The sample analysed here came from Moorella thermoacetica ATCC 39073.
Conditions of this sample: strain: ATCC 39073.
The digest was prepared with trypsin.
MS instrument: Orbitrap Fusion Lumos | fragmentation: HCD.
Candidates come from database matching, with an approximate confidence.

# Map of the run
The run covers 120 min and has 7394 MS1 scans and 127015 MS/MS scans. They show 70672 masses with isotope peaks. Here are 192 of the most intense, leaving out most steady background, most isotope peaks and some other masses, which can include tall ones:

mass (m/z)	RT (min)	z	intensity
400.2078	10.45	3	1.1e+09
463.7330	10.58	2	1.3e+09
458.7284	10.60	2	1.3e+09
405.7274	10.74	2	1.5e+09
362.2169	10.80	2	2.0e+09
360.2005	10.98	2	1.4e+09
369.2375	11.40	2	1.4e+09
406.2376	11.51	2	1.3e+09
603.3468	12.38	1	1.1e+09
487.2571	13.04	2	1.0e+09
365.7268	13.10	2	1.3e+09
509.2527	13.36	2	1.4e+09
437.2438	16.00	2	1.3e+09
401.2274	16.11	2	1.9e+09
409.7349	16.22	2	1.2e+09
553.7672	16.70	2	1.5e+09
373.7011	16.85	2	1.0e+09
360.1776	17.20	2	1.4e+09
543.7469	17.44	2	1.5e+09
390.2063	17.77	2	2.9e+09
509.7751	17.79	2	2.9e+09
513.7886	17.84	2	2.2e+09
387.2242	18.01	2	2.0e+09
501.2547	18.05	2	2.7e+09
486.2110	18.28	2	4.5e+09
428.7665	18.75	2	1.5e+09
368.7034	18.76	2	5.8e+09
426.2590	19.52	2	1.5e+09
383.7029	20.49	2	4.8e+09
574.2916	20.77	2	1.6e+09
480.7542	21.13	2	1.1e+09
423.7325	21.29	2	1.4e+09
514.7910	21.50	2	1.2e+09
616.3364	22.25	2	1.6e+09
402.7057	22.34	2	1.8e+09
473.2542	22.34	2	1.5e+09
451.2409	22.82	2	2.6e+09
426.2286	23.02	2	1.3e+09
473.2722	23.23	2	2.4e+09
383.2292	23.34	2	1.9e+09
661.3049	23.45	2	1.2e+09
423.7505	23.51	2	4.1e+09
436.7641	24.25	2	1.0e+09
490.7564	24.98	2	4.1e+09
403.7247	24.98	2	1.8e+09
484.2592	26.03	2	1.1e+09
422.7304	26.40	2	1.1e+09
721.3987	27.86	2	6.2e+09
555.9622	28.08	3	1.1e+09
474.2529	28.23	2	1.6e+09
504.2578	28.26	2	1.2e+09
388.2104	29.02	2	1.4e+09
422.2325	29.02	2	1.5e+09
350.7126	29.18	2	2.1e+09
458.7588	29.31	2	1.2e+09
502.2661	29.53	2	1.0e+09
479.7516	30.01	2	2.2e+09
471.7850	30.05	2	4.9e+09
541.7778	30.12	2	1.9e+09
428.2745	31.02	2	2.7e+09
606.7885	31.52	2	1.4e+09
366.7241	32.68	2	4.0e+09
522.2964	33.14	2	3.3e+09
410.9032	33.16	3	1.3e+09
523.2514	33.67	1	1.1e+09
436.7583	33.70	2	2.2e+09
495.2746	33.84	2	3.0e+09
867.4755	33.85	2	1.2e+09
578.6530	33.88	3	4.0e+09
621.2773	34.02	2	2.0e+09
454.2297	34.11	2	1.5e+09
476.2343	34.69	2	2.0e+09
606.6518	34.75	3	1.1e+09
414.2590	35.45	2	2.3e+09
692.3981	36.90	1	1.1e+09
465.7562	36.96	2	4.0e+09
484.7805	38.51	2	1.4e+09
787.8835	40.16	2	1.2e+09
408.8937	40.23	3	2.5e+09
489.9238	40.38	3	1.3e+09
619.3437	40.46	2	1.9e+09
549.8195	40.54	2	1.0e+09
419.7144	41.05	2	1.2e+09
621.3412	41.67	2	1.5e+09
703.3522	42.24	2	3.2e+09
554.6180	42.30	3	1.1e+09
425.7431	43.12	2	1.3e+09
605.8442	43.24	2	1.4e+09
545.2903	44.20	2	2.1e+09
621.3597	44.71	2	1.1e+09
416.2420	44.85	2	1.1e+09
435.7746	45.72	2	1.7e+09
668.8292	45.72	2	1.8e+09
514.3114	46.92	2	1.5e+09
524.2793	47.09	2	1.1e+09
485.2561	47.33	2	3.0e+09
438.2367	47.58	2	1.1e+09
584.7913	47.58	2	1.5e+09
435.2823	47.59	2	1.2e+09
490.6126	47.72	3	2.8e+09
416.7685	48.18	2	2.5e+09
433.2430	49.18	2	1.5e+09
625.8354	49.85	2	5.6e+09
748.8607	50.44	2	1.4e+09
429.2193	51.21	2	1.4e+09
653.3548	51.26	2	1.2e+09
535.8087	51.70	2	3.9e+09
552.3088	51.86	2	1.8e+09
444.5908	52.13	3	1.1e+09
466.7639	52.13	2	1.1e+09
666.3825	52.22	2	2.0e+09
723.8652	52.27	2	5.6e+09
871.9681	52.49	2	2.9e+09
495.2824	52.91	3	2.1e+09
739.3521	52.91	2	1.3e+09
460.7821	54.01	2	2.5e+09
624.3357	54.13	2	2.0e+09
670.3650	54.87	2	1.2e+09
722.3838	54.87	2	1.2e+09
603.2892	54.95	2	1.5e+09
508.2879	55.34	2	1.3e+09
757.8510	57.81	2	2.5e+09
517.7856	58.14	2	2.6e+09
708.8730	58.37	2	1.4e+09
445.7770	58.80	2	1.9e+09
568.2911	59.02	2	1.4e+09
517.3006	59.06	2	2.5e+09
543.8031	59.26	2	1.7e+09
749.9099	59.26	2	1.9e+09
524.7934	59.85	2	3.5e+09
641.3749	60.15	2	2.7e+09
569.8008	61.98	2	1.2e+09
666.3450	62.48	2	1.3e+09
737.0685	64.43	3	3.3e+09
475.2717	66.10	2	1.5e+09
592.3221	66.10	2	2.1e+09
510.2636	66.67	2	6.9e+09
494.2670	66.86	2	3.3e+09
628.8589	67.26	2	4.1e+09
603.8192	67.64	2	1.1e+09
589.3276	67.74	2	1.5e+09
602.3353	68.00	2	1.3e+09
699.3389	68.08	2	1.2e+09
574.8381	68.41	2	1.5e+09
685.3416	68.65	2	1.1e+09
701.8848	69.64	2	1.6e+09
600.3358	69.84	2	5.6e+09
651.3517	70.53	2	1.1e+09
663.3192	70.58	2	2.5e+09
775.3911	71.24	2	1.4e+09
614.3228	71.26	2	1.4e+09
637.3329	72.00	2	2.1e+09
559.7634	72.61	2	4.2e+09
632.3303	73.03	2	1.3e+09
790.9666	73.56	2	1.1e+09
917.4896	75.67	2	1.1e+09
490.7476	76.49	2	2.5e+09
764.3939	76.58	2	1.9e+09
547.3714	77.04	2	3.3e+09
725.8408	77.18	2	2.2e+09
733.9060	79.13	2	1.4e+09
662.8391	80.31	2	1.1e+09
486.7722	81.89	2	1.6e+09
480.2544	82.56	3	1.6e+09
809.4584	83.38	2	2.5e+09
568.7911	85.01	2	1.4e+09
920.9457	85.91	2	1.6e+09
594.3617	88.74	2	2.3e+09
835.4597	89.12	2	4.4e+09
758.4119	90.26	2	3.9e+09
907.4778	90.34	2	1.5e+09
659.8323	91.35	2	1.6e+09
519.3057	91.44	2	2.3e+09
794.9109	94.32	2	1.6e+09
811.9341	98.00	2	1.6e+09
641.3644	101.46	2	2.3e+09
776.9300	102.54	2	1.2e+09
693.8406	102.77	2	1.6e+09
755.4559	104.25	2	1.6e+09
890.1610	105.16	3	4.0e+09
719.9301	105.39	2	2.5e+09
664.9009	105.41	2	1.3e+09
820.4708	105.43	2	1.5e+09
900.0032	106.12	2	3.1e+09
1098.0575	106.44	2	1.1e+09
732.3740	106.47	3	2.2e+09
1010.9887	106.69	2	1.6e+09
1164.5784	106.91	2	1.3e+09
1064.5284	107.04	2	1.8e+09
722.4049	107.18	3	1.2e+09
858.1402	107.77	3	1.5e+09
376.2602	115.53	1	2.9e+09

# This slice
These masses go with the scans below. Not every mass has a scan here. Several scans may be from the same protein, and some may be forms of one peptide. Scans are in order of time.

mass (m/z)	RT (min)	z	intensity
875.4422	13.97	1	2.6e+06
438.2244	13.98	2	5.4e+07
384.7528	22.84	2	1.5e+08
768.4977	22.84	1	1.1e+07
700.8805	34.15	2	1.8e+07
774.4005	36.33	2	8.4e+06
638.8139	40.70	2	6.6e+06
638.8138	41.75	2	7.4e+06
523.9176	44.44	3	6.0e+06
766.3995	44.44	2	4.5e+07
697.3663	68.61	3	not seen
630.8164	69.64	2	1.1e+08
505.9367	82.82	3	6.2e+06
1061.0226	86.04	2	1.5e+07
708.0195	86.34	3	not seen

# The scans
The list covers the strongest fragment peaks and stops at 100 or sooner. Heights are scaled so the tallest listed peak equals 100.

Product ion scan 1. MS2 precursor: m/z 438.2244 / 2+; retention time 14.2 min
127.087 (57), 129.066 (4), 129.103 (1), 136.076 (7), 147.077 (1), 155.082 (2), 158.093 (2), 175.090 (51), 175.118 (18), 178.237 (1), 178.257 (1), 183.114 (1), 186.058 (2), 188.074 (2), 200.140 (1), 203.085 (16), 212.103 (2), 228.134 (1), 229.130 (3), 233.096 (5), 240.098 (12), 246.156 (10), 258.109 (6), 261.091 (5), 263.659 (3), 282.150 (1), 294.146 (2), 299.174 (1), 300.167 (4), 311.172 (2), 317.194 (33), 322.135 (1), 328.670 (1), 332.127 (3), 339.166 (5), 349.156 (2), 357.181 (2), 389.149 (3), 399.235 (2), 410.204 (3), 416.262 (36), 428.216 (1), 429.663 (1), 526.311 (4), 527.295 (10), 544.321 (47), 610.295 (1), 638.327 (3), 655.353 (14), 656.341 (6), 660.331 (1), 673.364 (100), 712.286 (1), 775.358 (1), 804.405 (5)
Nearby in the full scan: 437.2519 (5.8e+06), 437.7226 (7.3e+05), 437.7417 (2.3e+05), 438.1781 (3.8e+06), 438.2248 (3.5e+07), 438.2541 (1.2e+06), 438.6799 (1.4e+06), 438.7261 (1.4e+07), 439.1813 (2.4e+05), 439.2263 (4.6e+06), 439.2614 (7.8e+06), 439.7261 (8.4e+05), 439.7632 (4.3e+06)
Call: AMEQVAAR [99%]
Assigned peaks:
175.118: y1
246.156: y2
317.194: y3
416.262: y4
544.321: y5
673.364: y6
804.405: y7
203.085: b2
332.127: b3
158.093: y1-NH3
229.130: y2-NH3
300.167: y3-NH3
399.235: y4-NH3
527.295: y5-NH3
655.353: y6-H2O
656.341: y6-NH3
328.670: y6-NH3^2+
175.090: a2
200.140: QV-CO internal
228.134: QV internal
233.096: ME-CO internal
240.098: EQ-H2O internal
258.109: EQ internal
261.091: ME internal
299.174: QVA internal
389.149: MEQ internal
428.216: EQVA internal

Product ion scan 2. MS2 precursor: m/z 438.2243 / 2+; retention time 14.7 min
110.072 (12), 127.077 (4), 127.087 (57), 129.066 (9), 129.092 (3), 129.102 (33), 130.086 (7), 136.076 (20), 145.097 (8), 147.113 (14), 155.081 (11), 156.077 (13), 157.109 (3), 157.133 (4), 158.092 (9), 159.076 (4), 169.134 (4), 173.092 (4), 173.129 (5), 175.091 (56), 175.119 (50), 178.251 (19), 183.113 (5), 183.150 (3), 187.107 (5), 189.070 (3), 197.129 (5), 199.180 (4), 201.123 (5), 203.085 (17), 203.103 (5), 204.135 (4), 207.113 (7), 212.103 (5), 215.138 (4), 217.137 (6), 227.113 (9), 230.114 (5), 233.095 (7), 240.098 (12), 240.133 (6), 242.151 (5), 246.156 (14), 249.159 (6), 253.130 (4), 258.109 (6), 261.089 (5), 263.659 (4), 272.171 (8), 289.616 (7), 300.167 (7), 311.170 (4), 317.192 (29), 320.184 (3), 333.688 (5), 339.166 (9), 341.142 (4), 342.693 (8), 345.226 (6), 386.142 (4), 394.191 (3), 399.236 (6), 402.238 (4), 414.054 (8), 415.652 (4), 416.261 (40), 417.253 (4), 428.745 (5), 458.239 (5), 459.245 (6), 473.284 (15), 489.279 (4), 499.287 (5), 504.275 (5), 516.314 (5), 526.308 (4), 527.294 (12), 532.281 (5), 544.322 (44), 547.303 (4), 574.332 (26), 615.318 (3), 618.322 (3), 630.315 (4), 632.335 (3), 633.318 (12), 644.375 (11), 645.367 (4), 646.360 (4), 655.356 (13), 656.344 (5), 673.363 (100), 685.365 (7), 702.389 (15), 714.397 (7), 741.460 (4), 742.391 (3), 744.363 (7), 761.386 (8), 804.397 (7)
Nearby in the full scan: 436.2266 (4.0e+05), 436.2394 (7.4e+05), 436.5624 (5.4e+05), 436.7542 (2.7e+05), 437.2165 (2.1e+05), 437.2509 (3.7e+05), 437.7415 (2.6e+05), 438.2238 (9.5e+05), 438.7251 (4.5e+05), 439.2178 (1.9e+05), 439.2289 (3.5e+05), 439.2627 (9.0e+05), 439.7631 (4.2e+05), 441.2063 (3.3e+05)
Same precursor as scan 1 and at about the same time. The peaks in common include scan 1's b2, y1, y2, y3, y4, y5, y6 and y7.
Call: AMEQVAAR [99%]
Assigned peaks:
175.119: y1
246.156: y2
317.192: y3
416.261: y4
544.322: y5
673.363: y6
804.397: y7
203.085: b2
157.109: y1-H2O
158.092: y1-NH3
300.167: y3-NH3
399.236: y4-NH3
527.294: y5-NH3
655.356: y6-H2O
394.191: y7-NH3^2+
175.091: a2
242.151: VAA internal

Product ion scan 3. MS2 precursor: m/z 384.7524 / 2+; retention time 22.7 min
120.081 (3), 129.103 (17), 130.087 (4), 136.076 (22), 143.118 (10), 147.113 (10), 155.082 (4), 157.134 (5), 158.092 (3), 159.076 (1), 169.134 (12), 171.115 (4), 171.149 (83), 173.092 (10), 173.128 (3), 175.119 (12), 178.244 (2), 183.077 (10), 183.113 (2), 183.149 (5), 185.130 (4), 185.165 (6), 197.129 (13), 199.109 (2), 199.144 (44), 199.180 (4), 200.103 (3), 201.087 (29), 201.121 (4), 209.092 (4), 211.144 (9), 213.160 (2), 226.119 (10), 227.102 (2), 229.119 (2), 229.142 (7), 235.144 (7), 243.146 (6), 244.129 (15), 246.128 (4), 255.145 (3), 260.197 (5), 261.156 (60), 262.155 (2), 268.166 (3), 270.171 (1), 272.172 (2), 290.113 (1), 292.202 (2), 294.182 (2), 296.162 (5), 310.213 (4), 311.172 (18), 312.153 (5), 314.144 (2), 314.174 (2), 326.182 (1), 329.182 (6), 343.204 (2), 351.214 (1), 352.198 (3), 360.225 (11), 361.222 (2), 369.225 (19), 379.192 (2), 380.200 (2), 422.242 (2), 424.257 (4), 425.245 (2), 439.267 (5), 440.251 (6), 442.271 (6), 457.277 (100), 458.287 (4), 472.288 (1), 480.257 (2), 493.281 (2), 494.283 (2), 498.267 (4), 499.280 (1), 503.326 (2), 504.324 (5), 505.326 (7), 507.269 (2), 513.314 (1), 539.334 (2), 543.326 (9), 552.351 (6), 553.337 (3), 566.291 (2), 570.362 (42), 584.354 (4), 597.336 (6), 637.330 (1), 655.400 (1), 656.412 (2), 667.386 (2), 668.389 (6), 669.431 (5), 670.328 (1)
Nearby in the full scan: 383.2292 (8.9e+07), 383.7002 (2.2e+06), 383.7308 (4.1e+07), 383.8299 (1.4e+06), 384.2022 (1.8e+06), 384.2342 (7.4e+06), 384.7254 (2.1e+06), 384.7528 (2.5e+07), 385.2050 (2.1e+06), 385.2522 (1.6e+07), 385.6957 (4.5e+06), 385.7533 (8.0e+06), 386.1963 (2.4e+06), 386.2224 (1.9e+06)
Call: VVIPVNK [99%]
Assigned peaks:
147.113: y1
261.156: y2
360.225: y3
457.277: y4
229.142: y4^2+
570.362: y5
669.431: y6
199.144: b2
129.103: y1-H2O
130.087: y1-NH3
243.146: y2-H2O
244.129: y2-NH3
439.267: y4-H2O
440.251: y4-NH3
553.337: y5-NH3
171.149: a2
169.134: PV-CO internal
183.149: IP-CO internal
185.165: VI-CO internal
197.129: PV internal
211.144: IP internal
213.160: VI internal
310.213: VIP internal
311.172: PVN internal
424.257: IPVN internal

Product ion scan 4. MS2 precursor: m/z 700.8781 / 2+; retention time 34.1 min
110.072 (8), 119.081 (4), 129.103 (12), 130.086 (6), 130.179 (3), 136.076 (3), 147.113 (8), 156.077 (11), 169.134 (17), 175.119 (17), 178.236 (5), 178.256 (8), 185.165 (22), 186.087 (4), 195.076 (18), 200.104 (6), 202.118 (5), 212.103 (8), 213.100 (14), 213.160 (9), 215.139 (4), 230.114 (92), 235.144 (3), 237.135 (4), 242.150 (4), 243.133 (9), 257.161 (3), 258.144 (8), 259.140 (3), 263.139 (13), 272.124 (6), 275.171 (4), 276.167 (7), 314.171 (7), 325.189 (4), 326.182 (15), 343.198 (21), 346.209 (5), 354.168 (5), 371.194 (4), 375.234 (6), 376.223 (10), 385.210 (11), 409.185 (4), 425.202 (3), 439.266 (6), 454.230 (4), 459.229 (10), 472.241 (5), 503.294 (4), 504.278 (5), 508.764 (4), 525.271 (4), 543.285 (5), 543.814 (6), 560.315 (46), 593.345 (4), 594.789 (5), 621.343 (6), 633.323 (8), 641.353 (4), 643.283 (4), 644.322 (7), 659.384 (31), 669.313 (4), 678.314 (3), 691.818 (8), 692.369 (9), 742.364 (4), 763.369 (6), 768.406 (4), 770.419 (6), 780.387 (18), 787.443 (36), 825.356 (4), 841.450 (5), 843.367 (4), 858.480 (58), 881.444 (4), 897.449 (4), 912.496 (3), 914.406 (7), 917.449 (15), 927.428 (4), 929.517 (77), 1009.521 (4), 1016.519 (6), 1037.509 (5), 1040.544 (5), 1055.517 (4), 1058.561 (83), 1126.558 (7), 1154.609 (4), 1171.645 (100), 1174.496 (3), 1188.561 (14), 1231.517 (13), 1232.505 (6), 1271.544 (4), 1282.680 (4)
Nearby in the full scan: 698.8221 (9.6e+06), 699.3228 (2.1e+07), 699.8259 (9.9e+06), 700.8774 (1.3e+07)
Call: TQLEAAQVGQVTR [99%]
Assigned peaks:
175.119: y1
276.167: y2
375.234: y3
503.294: y4
560.315: y5
659.384: y6
787.443: y7
858.480: y8
929.517: y9
1058.561: y10
1171.645: y11
230.114: b2
343.198: b3
472.241: b4
841.450: b8
259.140: y2-NH3
770.419: y7-NH3
912.496: y9-NH3
1040.544: y10-H2O
1154.609: y11-NH3
1282.680: y12-NH3
641.353: y12-H2O^2+
212.103: b2-H2O
325.189: b3-H2O
454.230: b4-H2O
525.271: b5-H2O
881.444: b9-NH3
202.118: a2
692.369: parent-NH3^2+
186.087: GQ internal
200.104: AQ internal
215.139: LE-CO internal
242.150: QL internal
243.133: LE internal
272.124: EAA internal
314.171: LEA internal
371.194: QLE internal
385.210: LEAA internal

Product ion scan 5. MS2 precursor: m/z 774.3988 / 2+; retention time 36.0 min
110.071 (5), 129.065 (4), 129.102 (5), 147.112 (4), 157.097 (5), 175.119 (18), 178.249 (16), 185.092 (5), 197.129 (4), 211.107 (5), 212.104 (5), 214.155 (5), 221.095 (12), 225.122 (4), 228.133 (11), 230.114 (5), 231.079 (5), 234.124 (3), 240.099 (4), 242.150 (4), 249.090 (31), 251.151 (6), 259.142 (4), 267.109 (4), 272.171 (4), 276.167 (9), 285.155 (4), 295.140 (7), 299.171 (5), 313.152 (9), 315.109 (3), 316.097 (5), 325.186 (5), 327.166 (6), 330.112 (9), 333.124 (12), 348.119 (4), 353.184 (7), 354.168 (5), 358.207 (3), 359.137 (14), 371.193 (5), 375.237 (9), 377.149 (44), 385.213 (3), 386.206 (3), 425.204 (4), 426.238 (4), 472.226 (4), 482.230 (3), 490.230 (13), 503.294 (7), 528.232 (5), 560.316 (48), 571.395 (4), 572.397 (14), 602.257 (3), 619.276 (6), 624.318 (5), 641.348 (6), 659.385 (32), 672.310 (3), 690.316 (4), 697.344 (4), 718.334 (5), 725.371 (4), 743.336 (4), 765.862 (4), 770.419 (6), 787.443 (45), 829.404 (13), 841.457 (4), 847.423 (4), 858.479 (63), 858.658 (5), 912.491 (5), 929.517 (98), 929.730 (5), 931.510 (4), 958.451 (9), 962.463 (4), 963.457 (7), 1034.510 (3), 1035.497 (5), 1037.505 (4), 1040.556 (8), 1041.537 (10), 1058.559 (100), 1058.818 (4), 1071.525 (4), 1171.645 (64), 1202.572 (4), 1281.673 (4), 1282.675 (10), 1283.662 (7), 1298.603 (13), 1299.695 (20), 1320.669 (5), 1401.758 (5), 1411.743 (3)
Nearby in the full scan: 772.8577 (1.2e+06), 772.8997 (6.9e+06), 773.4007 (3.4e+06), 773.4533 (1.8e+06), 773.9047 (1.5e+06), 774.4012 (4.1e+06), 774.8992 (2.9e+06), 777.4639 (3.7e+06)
Relative to scan 4, the neutral mass is about 147.04 Da heavier. The peaks in common include scan 4's y4, y5, y6, y7, y8, y9, y10 and y11. Moved by the same mass: scan 4's b2 to 377.149 (b3 here), b3 to 490.230 (b4 here), b4 to 619.276 (b5 here).
Call: M[Oxidation]TQLEAAQVGQVTR [99%]
Assigned peaks:
175.119: y1
276.167: y2
375.237: y3
503.294: y4
560.316: y5
659.385: y6
787.443: y7
858.479: y8
929.517: y9
1058.559: y10
1171.645: y11
1299.695: y12
249.090: b2
377.149: b3
490.230: b4
619.276: b5
690.316: b6
259.142: y2-NH3
358.207: y3-NH3
770.419: y7-NH3
841.457: y8-NH3
912.491: y9-NH3
1040.556: y10-H2O
1041.537: y10-NH3
1282.675: y12-NH3
641.348: y12-H2O^2+
185.092: b2-CH4SO
231.079: b2-H2O
313.152: b3-CH4SO
359.137: b3-H2O
426.238: b4-CH4SO
472.226: b4-H2O
672.310: b6-H2O
743.336: b7-H2O
221.095: a2
129.102: VG-CO internal
157.097: VG internal
212.104: TQ-H2O internal
214.155: QL-CO internal
228.133: QV internal
230.114: TQ internal
242.150: QL internal
285.155: QVG internal
299.171: AQV internal
353.184: QLE-H2O internal
371.193: QLE internal
386.206: GQVT internal

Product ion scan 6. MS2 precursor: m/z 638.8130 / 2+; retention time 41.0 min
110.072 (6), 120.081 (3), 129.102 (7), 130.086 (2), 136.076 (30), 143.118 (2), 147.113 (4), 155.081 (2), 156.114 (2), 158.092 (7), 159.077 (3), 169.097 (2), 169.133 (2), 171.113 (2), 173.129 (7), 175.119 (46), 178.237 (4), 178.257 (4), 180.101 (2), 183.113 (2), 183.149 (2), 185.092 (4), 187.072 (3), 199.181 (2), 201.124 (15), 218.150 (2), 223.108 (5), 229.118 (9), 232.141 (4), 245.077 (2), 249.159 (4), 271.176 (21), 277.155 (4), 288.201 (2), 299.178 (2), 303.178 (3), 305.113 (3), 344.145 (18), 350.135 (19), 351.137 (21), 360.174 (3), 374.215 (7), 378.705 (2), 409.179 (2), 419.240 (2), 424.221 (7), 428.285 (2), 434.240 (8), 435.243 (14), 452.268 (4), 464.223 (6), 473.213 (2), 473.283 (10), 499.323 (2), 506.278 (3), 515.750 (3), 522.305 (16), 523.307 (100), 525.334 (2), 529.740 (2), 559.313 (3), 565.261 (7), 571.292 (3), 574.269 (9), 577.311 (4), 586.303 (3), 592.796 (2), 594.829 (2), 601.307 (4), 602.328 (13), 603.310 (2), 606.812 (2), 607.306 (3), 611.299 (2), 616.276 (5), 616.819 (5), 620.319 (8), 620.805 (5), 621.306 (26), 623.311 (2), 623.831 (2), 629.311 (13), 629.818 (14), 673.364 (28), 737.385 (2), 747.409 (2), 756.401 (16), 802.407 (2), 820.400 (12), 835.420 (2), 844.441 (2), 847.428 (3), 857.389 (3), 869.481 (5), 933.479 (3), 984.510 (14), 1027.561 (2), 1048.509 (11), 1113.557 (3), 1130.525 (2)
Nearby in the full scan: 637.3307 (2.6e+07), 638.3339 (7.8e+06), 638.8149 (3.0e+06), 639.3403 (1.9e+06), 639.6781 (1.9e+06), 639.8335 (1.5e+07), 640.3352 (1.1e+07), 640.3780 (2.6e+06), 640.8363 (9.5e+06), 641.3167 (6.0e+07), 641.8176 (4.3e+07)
Call: VEDLM[Oxidation]AEVAAGR [99%]
Assigned peaks:
175.119: y1
232.141: y2
303.178: y3
374.215: y4
473.283: y5
602.328: y6
673.364: y7
820.400: y8
933.479: y9
1048.509: y10
229.118: b2
344.145: b3
158.092: y1-NH3
756.401: y8-CH4SO
869.481: y9-CH4SO
984.510: y10-CH4SO
515.750: y10-H2O^2+
1113.557: y11-CH4SO
611.299: b6-CH4SO
201.124: a2
606.812: parent-CH4SO^2+

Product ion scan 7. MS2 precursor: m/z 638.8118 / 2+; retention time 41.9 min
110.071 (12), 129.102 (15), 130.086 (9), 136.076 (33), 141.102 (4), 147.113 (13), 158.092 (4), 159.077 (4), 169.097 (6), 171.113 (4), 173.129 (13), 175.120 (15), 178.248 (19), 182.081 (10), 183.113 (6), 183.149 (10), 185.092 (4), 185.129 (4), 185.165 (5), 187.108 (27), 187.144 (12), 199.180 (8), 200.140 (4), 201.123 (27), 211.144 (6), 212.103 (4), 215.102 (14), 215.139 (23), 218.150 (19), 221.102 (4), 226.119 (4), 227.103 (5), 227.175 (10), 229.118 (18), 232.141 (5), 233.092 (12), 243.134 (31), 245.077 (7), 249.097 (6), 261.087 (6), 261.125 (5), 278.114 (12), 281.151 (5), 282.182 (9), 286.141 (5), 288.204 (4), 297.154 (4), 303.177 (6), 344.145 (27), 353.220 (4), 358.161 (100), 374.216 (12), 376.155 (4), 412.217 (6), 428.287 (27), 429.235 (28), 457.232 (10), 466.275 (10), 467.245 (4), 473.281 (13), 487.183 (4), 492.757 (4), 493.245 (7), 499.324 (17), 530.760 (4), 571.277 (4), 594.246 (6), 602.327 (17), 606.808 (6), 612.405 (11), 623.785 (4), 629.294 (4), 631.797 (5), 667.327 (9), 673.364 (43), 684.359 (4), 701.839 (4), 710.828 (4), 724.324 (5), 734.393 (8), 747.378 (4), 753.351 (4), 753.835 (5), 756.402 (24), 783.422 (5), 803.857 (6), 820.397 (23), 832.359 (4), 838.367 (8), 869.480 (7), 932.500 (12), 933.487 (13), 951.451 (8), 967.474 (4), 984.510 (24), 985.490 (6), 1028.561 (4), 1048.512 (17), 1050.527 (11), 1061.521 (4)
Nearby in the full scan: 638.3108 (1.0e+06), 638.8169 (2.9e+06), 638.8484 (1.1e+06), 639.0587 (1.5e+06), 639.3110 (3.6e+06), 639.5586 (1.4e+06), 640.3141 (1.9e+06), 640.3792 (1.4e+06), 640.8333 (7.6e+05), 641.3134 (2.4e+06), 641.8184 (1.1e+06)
The same precursor as scan 6. The peaks in common include that scan's y3, y4, y5, y6, y7, y8, y9 and y10.
Call: VEDLM[Oxidation]AEVAAGR [99%]
Assigned peaks:
175.120: y1
232.141: y2
303.177: y3
374.216: y4
473.281: y5
602.327: y6
673.364: y7
820.397: y8
933.487: y9
467.245: y9^2+
1048.512: y10
229.118: b2
344.145: b3
457.232: b4
158.092: y1-NH3
756.402: y8-CH4SO
869.480: y9-CH4SO
984.510: y10-CH4SO
201.123: a2
429.235: a4
358.161: EDL internal
376.155: DLM[Oxidation] internal

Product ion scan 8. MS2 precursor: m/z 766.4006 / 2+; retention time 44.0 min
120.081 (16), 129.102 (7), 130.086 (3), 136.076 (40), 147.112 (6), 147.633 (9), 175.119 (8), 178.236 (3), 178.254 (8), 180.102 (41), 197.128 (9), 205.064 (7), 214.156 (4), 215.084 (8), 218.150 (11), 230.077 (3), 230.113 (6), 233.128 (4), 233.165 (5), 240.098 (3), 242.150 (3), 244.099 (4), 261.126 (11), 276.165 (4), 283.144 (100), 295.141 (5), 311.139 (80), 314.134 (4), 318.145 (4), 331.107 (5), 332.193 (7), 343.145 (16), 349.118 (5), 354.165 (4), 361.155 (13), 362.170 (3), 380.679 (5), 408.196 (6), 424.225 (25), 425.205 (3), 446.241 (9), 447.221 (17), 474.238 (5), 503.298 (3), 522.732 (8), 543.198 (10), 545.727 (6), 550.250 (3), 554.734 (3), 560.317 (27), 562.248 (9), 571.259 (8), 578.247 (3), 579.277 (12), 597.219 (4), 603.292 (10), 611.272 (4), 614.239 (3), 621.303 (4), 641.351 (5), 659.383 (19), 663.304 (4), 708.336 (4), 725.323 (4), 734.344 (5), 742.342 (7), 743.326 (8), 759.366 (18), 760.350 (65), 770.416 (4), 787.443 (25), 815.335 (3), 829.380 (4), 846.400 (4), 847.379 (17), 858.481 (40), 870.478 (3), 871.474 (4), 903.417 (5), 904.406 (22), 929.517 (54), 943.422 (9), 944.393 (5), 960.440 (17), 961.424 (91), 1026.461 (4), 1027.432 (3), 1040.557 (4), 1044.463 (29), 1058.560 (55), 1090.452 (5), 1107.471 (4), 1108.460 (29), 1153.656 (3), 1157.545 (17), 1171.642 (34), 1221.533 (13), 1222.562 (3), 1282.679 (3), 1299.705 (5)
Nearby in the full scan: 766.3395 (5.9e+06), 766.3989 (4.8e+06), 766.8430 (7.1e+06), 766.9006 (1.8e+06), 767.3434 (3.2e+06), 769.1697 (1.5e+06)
Against scan 5, this peptide measures about 16.00 Da lighter. Shared peaks include that scan's y5, y6, y7, y8, y9, y10, y11 and y12. Moved by the same mass: that scan's b3 to 361.155, b4 to 474.238.
Call: MTQLEAAQVGQVTR [99%]
Assigned peaks:
175.119: y1
276.165: y2
503.298: y4
560.317: y5
659.383: y6
787.443: y7
858.481: y8
929.517: y9
1058.560: y10
1171.642: y11
1299.705: y12
361.155: b3
474.238: b4
770.416: y7-NH3
1040.557: y10-H2O
1282.679: y12-NH3
641.351: y12-H2O^2+
215.084: b2-H2O
343.145: b3-H2O
446.241: a4
Probably mixed in: YFLM[Oxidation]GGSPTDNNAK/2 at m/z 765.85, with y1 147.112, y2 218.150, b2 311.139, y3 332.193, b3 424.225, b4 571.259, y7 759.366, y8 846.400, y9 903.417, y10 960.440, y11 1107.471

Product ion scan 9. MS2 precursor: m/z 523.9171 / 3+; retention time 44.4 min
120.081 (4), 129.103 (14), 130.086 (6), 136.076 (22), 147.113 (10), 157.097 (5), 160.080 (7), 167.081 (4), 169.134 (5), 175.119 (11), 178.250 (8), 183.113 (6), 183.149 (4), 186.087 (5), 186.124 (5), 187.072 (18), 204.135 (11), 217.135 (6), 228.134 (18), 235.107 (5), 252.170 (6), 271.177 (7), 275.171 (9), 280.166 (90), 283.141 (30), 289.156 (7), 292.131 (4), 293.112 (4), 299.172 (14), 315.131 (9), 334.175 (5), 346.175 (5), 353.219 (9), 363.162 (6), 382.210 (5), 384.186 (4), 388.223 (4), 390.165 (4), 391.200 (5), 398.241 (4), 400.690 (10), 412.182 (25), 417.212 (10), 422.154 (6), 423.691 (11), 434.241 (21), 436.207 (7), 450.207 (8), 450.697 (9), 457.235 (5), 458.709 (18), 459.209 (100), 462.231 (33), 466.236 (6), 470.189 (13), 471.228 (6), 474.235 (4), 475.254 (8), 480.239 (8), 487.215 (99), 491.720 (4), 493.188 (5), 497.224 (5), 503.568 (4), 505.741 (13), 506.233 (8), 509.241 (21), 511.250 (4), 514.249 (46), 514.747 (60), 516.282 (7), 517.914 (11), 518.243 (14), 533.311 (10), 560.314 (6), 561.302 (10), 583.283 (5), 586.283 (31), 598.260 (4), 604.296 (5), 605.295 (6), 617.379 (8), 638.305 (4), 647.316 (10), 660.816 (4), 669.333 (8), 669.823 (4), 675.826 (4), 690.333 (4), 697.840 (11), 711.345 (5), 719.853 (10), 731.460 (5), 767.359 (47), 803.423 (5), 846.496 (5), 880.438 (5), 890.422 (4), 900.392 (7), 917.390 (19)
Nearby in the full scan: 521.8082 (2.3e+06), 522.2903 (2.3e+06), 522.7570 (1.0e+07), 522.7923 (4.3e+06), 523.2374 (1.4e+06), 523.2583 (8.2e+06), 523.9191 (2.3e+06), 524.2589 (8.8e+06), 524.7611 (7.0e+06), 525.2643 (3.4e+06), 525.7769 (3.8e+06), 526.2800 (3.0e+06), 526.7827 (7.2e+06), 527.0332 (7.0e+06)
Call: MTQLEAAQVGQVTR, carrying a calcium ion in place of two protons (+37.947 Da) at an undetermined site [35%] or other [65%]
Assigned peaks:
175.119: y1
560.314: y5
605.295: y11^2+
669.333: y12^2+
719.853: y13^2+
480.239: y13^3+
474.235: b4
660.816: y12-NH3^2+
711.345: y13-NH3^2+
517.914: parent-H2O^3+
518.243: parent-NH3^3+

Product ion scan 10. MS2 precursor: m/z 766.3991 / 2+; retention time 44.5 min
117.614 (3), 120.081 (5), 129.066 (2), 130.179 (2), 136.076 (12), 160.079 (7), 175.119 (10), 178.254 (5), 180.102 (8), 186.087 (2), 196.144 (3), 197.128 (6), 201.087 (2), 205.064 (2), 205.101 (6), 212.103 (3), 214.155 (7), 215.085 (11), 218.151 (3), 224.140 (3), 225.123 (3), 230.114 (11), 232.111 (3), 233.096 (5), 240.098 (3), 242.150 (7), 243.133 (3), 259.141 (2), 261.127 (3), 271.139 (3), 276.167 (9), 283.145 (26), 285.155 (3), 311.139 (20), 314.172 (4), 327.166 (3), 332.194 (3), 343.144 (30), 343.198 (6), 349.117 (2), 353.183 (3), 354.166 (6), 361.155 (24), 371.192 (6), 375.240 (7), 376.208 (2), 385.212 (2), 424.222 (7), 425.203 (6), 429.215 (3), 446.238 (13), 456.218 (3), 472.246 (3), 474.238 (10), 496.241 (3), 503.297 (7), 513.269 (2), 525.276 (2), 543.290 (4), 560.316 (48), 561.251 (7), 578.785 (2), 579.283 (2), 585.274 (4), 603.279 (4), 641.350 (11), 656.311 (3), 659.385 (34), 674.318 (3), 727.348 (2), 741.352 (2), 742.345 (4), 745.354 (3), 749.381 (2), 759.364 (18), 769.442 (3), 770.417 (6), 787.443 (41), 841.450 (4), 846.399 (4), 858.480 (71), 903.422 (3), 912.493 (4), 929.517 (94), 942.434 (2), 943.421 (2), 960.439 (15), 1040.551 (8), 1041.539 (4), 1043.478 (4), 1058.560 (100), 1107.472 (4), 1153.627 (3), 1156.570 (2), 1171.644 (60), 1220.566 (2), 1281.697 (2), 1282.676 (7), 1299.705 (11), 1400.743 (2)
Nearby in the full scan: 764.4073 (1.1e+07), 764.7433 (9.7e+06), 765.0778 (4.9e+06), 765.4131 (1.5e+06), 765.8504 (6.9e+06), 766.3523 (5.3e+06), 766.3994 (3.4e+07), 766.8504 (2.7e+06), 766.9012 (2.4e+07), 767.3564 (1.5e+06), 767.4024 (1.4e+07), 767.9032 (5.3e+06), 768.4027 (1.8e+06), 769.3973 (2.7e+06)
The same precursor as scan 8 and at about the same time. The peaks in common include scan 8's y5, y6, y7, y8, y9, y10, y11 and y12.
Call: MTQLEAAQVGQVTR [99%]
Assigned peaks:
175.119: y1
276.167: y2
375.240: y3
503.297: y4
560.316: y5
659.385: y6
787.443: y7
858.480: y8
929.517: y9
1058.560: y10
1171.644: y11
1299.705: y12
1400.743: y13
233.096: b2
361.155: b3
474.238: b4
603.279: b5
674.318: b6
745.354: b7
259.141: y2-NH3
543.290: y5-NH3
770.417: y7-NH3
841.450: y8-NH3
912.493: y9-NH3
1040.551: y10-H2O
1041.539: y10-NH3
1153.627: y11-H2O
1281.697: y12-H2O
1282.676: y12-NH3
641.350: y12-H2O^2+
215.085: b2-H2O
343.144: b3-H2O
585.274: b5-H2O
656.311: b6-H2O
727.348: b7-H2O
205.101: a2
186.087: GQ internal
201.087: EA internal
212.103: TQ-H2O internal
214.155: QL-CO internal
225.123: LE-H2O internal
230.114: TQ internal
242.150: QL internal
243.133: LE internal
271.139: AAQ internal
285.155: QVG internal
314.172: LEA internal
343.198: TQL internal
353.183: QLE-H2O internal
371.192: QLE internal
Probably mixed in: YFLM[Oxidation]GGSPTDNNAK/2 at m/z 765.85, with y2 218.151, b2 311.139, y3 332.194, b3 424.222, y4 446.238, y7 759.364, y8 846.399, y9 903.422, y10 960.439, y11 1107.472, y12 1220.566

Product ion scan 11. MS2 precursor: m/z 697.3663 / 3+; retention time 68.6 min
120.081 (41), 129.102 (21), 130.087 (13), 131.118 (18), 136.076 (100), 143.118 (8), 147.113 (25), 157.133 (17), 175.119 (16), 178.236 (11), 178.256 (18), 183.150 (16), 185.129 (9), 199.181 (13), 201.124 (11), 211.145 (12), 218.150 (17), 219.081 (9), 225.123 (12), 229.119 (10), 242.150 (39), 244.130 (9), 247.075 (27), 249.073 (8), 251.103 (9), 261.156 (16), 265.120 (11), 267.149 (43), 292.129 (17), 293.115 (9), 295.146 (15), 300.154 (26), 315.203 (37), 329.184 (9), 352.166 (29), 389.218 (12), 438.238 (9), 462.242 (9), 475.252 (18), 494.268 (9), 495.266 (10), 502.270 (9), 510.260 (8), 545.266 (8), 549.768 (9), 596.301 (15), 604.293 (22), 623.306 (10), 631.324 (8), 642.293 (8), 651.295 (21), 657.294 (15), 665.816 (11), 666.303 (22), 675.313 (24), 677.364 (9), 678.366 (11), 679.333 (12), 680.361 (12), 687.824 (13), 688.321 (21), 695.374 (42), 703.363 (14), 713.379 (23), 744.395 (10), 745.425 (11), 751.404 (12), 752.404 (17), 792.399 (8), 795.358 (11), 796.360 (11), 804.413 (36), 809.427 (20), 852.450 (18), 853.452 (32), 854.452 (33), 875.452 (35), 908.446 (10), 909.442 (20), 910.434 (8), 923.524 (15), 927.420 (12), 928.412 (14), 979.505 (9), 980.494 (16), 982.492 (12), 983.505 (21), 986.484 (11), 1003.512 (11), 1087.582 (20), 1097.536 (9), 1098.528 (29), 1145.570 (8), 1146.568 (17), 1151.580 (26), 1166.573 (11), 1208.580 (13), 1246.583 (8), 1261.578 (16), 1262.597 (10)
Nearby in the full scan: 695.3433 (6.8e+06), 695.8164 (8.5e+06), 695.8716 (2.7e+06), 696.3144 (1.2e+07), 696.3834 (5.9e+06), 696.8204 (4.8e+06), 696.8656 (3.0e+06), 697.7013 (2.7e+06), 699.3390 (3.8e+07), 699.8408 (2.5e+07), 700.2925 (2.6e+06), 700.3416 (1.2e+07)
Call: SPATVGTVPIYQATVEAQEK with an M+1 precursor [90%]
Assigned peaks:
147.113: y1
475.252: y4
604.293: y5
703.363: y6
804.413: y7
875.452: y8
1003.512: y9
1166.573: y10
713.379: b8
923.524: b10
129.102: y1-H2O
130.087: y1-NH3
986.484: y9-NH3
631.324: y11-H2O^2+
438.238: b5-H2O
596.301: b7-H2O
695.374: b8-H2O
300.154: VEA internal
329.184: ATVG internal
502.270: PIYQ internal
136.076: Y immonium

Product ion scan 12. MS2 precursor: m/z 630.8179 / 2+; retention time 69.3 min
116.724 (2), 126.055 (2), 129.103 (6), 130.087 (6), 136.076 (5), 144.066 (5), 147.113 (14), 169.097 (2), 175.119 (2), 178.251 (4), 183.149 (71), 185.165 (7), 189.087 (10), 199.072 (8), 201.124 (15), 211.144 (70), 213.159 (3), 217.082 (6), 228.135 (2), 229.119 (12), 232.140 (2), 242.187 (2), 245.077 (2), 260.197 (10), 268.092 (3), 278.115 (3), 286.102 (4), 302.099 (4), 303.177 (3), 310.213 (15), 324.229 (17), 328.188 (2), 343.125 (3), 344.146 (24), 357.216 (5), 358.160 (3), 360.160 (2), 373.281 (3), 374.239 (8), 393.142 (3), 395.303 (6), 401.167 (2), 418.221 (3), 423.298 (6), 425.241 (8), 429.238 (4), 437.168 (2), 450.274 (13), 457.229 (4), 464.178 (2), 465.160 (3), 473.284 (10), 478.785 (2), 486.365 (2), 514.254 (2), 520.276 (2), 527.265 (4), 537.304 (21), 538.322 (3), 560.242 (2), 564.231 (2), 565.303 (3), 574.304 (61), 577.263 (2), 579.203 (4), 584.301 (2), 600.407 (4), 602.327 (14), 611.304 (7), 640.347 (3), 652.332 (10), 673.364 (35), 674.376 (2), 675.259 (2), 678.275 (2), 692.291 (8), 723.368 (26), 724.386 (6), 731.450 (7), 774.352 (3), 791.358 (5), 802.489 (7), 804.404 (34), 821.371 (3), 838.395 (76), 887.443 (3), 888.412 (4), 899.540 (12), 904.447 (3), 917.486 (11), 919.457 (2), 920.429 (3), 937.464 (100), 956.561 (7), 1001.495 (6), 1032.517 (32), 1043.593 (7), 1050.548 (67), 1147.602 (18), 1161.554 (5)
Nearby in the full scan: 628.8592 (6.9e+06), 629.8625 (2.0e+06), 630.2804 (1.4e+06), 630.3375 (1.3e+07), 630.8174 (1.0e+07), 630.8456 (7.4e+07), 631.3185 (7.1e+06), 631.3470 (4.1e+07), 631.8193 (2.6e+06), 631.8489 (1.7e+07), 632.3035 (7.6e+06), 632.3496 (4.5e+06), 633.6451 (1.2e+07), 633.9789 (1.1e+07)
Relative to scan 7, the neutral mass is about 15.99 Da lighter. The peaks in common include scan 7's b3, b4, y1, y2, y3, y5, y6 and y7. Shifted by that mass: scan 7's y8 to 804.404, y9 to 917.486, y10 to 1032.517.
Call: VEDLMAEVAAGR [99%]
Assigned peaks:
175.119: y1
232.140: y2
303.177: y3
473.284: y5
602.327: y6
673.364: y7
804.404: y8
917.486: y9
1032.517: y10
1161.554: y11
229.119: b2
344.146: b3
457.229: b4
201.124: a2
429.238: a4
Probably mixed in: LPLVDADYNLK/2 at m/z 630.84, with y1 147.113, b2 211.144, y2 260.197, b3 324.229, y3 374.239, b4 423.298, y4 537.304, b5 538.322, y5 652.332, y6 723.368, b7 724.386, y7 838.395, y8 937.464, b9 1001.495, y9 1050.548, y10 1147.602

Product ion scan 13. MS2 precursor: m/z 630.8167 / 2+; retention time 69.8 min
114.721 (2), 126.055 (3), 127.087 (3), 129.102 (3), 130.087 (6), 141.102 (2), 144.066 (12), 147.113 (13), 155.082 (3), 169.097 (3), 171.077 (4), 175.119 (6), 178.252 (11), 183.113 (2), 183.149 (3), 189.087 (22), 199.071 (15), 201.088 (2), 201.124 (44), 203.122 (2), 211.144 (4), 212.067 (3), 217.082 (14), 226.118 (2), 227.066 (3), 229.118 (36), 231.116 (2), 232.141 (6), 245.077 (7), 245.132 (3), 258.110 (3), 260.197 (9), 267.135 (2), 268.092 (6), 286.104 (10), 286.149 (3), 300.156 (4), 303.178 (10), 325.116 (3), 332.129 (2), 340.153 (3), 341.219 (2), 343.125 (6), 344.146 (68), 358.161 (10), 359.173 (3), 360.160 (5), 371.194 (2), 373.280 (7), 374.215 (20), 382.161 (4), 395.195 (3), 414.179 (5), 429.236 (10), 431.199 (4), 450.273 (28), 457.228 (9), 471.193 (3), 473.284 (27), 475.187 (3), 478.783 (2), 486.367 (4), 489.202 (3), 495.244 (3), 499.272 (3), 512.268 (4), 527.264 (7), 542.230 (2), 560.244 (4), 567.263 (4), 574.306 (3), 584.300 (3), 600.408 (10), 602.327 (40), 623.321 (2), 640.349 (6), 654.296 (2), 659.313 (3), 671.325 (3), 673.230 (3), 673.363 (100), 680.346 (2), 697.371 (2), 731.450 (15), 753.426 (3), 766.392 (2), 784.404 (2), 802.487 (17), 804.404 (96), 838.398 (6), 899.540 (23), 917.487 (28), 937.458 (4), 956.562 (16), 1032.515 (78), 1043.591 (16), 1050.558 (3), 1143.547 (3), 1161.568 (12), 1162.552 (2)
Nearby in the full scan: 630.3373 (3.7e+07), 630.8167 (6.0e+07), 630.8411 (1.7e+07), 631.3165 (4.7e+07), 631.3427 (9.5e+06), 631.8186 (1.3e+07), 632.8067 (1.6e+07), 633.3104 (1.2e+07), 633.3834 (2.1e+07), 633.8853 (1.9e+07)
The same precursor as scan 12 and at about the same time. Recurring here: that scan's y3, y5, y6, y7, y8, y9, y10 and y11.
Call: VEDLMAEVAAGR [99%]
Assigned peaks:
175.119: y1
232.141: y2
303.178: y3
374.215: y4
473.284: y5
602.327: y6
673.363: y7
804.404: y8
917.487: y9
1032.515: y10
1161.568: y11
229.118: b2
344.146: b3
457.228: b4
659.313: b6
286.149: y3-NH3
1143.547: y11-H2O
201.124: a2
429.236: a4
201.088: AE internal
227.066: ED-H2O internal
245.077: ED internal
245.132: LM internal
300.156: AEV internal
332.129: MAE internal
340.153: EDL-H2O internal
358.161: EDL internal
360.160: DLM internal
371.194: AEVA internal
431.199: DLMA internal
489.202: EDLM internal
Probably mixed in: DTSGPAMNILIK/2 at m/z 630.34, with y1 147.113, b2 217.082, y2 260.197, y3 373.280, y4 486.367, y5 600.408, y6 731.450, y7 802.487, y8 899.540, y9 956.562, y10 1043.591

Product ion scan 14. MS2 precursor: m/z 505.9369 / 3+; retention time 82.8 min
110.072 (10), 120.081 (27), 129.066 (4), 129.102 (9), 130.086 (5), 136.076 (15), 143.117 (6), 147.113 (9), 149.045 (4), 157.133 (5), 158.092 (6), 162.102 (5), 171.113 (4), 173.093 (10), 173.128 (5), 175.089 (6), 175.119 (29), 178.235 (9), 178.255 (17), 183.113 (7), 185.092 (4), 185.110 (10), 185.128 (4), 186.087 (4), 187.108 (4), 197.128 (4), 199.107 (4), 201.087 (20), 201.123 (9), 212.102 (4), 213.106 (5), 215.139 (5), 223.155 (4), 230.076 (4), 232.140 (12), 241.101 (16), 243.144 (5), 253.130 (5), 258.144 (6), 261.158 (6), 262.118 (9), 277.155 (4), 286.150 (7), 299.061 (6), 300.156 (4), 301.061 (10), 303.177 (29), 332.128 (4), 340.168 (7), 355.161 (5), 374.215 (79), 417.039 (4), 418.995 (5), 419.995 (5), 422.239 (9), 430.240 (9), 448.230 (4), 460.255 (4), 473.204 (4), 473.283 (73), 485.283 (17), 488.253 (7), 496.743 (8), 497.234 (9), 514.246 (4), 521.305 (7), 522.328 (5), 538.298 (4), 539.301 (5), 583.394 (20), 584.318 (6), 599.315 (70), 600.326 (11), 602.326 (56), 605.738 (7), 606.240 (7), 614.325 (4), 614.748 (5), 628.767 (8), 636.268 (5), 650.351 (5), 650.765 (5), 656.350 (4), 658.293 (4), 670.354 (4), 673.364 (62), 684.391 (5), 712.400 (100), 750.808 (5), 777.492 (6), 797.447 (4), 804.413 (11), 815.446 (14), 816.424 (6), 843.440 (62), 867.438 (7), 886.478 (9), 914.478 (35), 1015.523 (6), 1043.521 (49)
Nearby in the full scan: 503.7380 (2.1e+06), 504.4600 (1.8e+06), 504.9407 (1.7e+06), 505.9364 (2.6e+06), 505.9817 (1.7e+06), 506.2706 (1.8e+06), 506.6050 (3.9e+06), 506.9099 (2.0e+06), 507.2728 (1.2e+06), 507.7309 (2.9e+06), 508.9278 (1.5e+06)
Compared with scan 12, the neutral mass is about 255.17 Da heavier. Recurring here: that scan's y1, y2, y3, y5, y6 and y7. Shifted by that mass: that scan's b3 to 599.315 (b5 here), b4 to 712.400 (b6 here).
Call: VRVEDLMAEVAAGR [99%]
Assigned peaks:
175.119: y1
232.140: y2
303.177: y3
374.215: y4
473.283: y5
602.326: y6
673.364: y7
599.315: b5
712.400: b6
843.440: b7
914.478: b8
1043.521: b9
158.092: y1-NH3
286.150: y3-NH3
584.318: y6-H2O
120.081: b2-NH3^2+
815.446: a7
886.478: a8
1015.523: a9
129.066: AG internal
143.117: VA-CO internal
171.113: VA internal
173.093: AE-CO internal
201.087: AE internal
300.156: AEV internal
332.128: MAE internal

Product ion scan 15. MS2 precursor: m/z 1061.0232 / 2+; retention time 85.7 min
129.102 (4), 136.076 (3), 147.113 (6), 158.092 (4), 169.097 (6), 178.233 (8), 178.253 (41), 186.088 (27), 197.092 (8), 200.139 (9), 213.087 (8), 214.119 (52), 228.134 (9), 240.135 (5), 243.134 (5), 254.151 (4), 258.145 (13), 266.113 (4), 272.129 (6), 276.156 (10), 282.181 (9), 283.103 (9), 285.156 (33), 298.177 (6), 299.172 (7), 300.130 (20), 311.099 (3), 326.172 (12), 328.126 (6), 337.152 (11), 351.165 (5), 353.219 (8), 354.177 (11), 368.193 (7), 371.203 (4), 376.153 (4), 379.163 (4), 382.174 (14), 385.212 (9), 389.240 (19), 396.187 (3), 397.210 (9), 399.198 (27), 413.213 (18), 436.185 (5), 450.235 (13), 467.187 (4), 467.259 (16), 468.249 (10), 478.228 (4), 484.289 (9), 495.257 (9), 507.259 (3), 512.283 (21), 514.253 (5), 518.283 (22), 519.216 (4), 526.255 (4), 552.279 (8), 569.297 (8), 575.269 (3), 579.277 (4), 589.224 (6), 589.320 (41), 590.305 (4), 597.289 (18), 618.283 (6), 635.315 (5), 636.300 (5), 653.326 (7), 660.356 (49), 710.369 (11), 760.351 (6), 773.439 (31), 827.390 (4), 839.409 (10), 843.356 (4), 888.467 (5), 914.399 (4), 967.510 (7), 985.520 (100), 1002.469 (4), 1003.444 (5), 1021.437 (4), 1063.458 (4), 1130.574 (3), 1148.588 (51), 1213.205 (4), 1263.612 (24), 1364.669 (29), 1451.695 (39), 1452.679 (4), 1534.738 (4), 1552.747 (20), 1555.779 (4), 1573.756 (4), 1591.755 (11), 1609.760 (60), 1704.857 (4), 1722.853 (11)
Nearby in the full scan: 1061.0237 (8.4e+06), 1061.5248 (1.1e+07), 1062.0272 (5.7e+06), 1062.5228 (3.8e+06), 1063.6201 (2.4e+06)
Call: VNANLGTSTDYPDIAAELEK [99%]
Assigned peaks:
147.113: y1
276.156: y2
389.240: y3
518.283: y4
589.320: y5
660.356: y6
773.439: y7
888.467: y8
985.520: y9
1148.588: y10
1263.612: y11
1364.669: y12
1451.695: y13
1552.747: y14
1609.760: y15
1722.853: y16
214.119: b2
285.156: b3
399.198: b4
512.283: b5
129.102: y1-H2O
258.145: y2-H2O
967.510: y9-H2O
1130.574: y10-H2O
1534.738: y14-H2O
1591.755: y15-H2O
197.092: b2-NH3
382.174: b4-NH3
495.257: b5-NH3
552.279: b6-NH3
653.326: b7-NH3
371.203: a4
484.289: a5
158.092: NA-CO internal
186.088: NA internal
200.139: NL-CO internal
213.087: PD internal
228.134: NL internal
243.134: EL internal
299.172: ANL internal
300.130: NAN internal
326.172: PDI internal
376.153: DYP internal
397.210: PDIA internal
413.213: NANL internal
468.249: PDIAA internal
597.289: PDIAAE internal
136.076: Y immonium

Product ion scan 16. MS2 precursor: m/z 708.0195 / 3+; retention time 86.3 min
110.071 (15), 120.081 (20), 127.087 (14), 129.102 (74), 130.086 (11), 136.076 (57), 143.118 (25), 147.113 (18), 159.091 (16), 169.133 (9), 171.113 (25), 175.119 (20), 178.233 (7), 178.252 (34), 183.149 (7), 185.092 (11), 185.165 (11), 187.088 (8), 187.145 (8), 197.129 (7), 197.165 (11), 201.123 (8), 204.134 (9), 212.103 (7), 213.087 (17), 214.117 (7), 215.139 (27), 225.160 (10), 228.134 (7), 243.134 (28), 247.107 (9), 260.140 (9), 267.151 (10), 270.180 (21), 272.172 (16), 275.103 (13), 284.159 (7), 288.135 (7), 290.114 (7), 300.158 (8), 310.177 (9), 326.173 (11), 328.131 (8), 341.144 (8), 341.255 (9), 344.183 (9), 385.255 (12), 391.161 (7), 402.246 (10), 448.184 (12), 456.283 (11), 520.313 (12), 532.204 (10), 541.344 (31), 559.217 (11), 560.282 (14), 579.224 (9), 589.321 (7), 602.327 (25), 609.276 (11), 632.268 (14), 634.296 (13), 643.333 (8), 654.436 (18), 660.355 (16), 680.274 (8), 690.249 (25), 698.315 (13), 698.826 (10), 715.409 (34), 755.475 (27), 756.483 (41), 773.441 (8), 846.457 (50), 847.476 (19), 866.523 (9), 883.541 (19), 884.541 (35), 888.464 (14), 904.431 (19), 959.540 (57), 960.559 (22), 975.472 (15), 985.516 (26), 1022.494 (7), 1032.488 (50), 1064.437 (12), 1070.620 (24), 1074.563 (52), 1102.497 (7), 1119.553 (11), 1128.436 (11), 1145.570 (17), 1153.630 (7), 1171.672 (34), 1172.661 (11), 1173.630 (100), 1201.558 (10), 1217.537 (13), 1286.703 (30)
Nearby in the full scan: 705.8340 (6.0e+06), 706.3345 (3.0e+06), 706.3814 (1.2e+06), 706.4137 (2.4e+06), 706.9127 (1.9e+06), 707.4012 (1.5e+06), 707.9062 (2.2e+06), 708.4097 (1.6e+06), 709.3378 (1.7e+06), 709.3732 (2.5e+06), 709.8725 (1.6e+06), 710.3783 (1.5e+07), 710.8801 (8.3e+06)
Call: VNANLGTSTDYPDIAAELEK with an M+1 precursor [90%]
Assigned peaks:
147.113: y1
589.321: y5
660.355: y6
773.441: y7
888.464: y8
985.516: y9
214.117: b2
129.102: y1-H2O
130.086: y1-NH3
643.333: y6-NH3
136.076: Y immonium

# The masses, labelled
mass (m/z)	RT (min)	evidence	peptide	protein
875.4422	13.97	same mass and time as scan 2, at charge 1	AMEQVAAR	thiC
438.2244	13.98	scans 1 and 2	AMEQVAAR	thiC
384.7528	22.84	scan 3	VVIPVNK	thiC
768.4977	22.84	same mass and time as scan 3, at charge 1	VVIPVNK	thiC
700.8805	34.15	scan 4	TQLEAAQVGQVTR	thiC
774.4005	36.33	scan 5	M[Oxidation]TQLEAAQVGQVTR	thiC
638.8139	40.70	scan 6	VEDLM[Oxidation]AEVAAGR	thiC
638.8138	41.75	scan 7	VEDLM[Oxidation]AEVAAGR	thiC
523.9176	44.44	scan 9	MTQLEAAQVGQVTR with a calcium ion in place of two protons (+37.947 Da); the site is not settled (only a guess)	thiC, if the peptide is right
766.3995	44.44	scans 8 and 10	MTQLEAAQVGQVTR	thiC
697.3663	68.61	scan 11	SPATVGTVPIYQATVEAQEK with an M+1 precursor	thiC
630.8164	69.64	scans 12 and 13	VEDLMAEVAAGR	thiC
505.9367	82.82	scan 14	VRVEDLMAEVAAGR	thiC
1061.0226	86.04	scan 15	VNANLGTSTDYPDIAAELEK	thiC
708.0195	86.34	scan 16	VNANLGTSTDYPDIAAELEK with an M+1 precursor	thiC

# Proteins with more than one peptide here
- Scans 1, 2, 3, 4, 5, 6, 7, 8, 10, 11, 12, 13, 14, 15 and 16: 8 peptides of Phosphomethylpyrimidine synthase (thiC, Q2RIM5). These scans cover residues 1-22, 25-45, 63-82 and 114-133 of its 432 residues. Scan 9 may belong here too.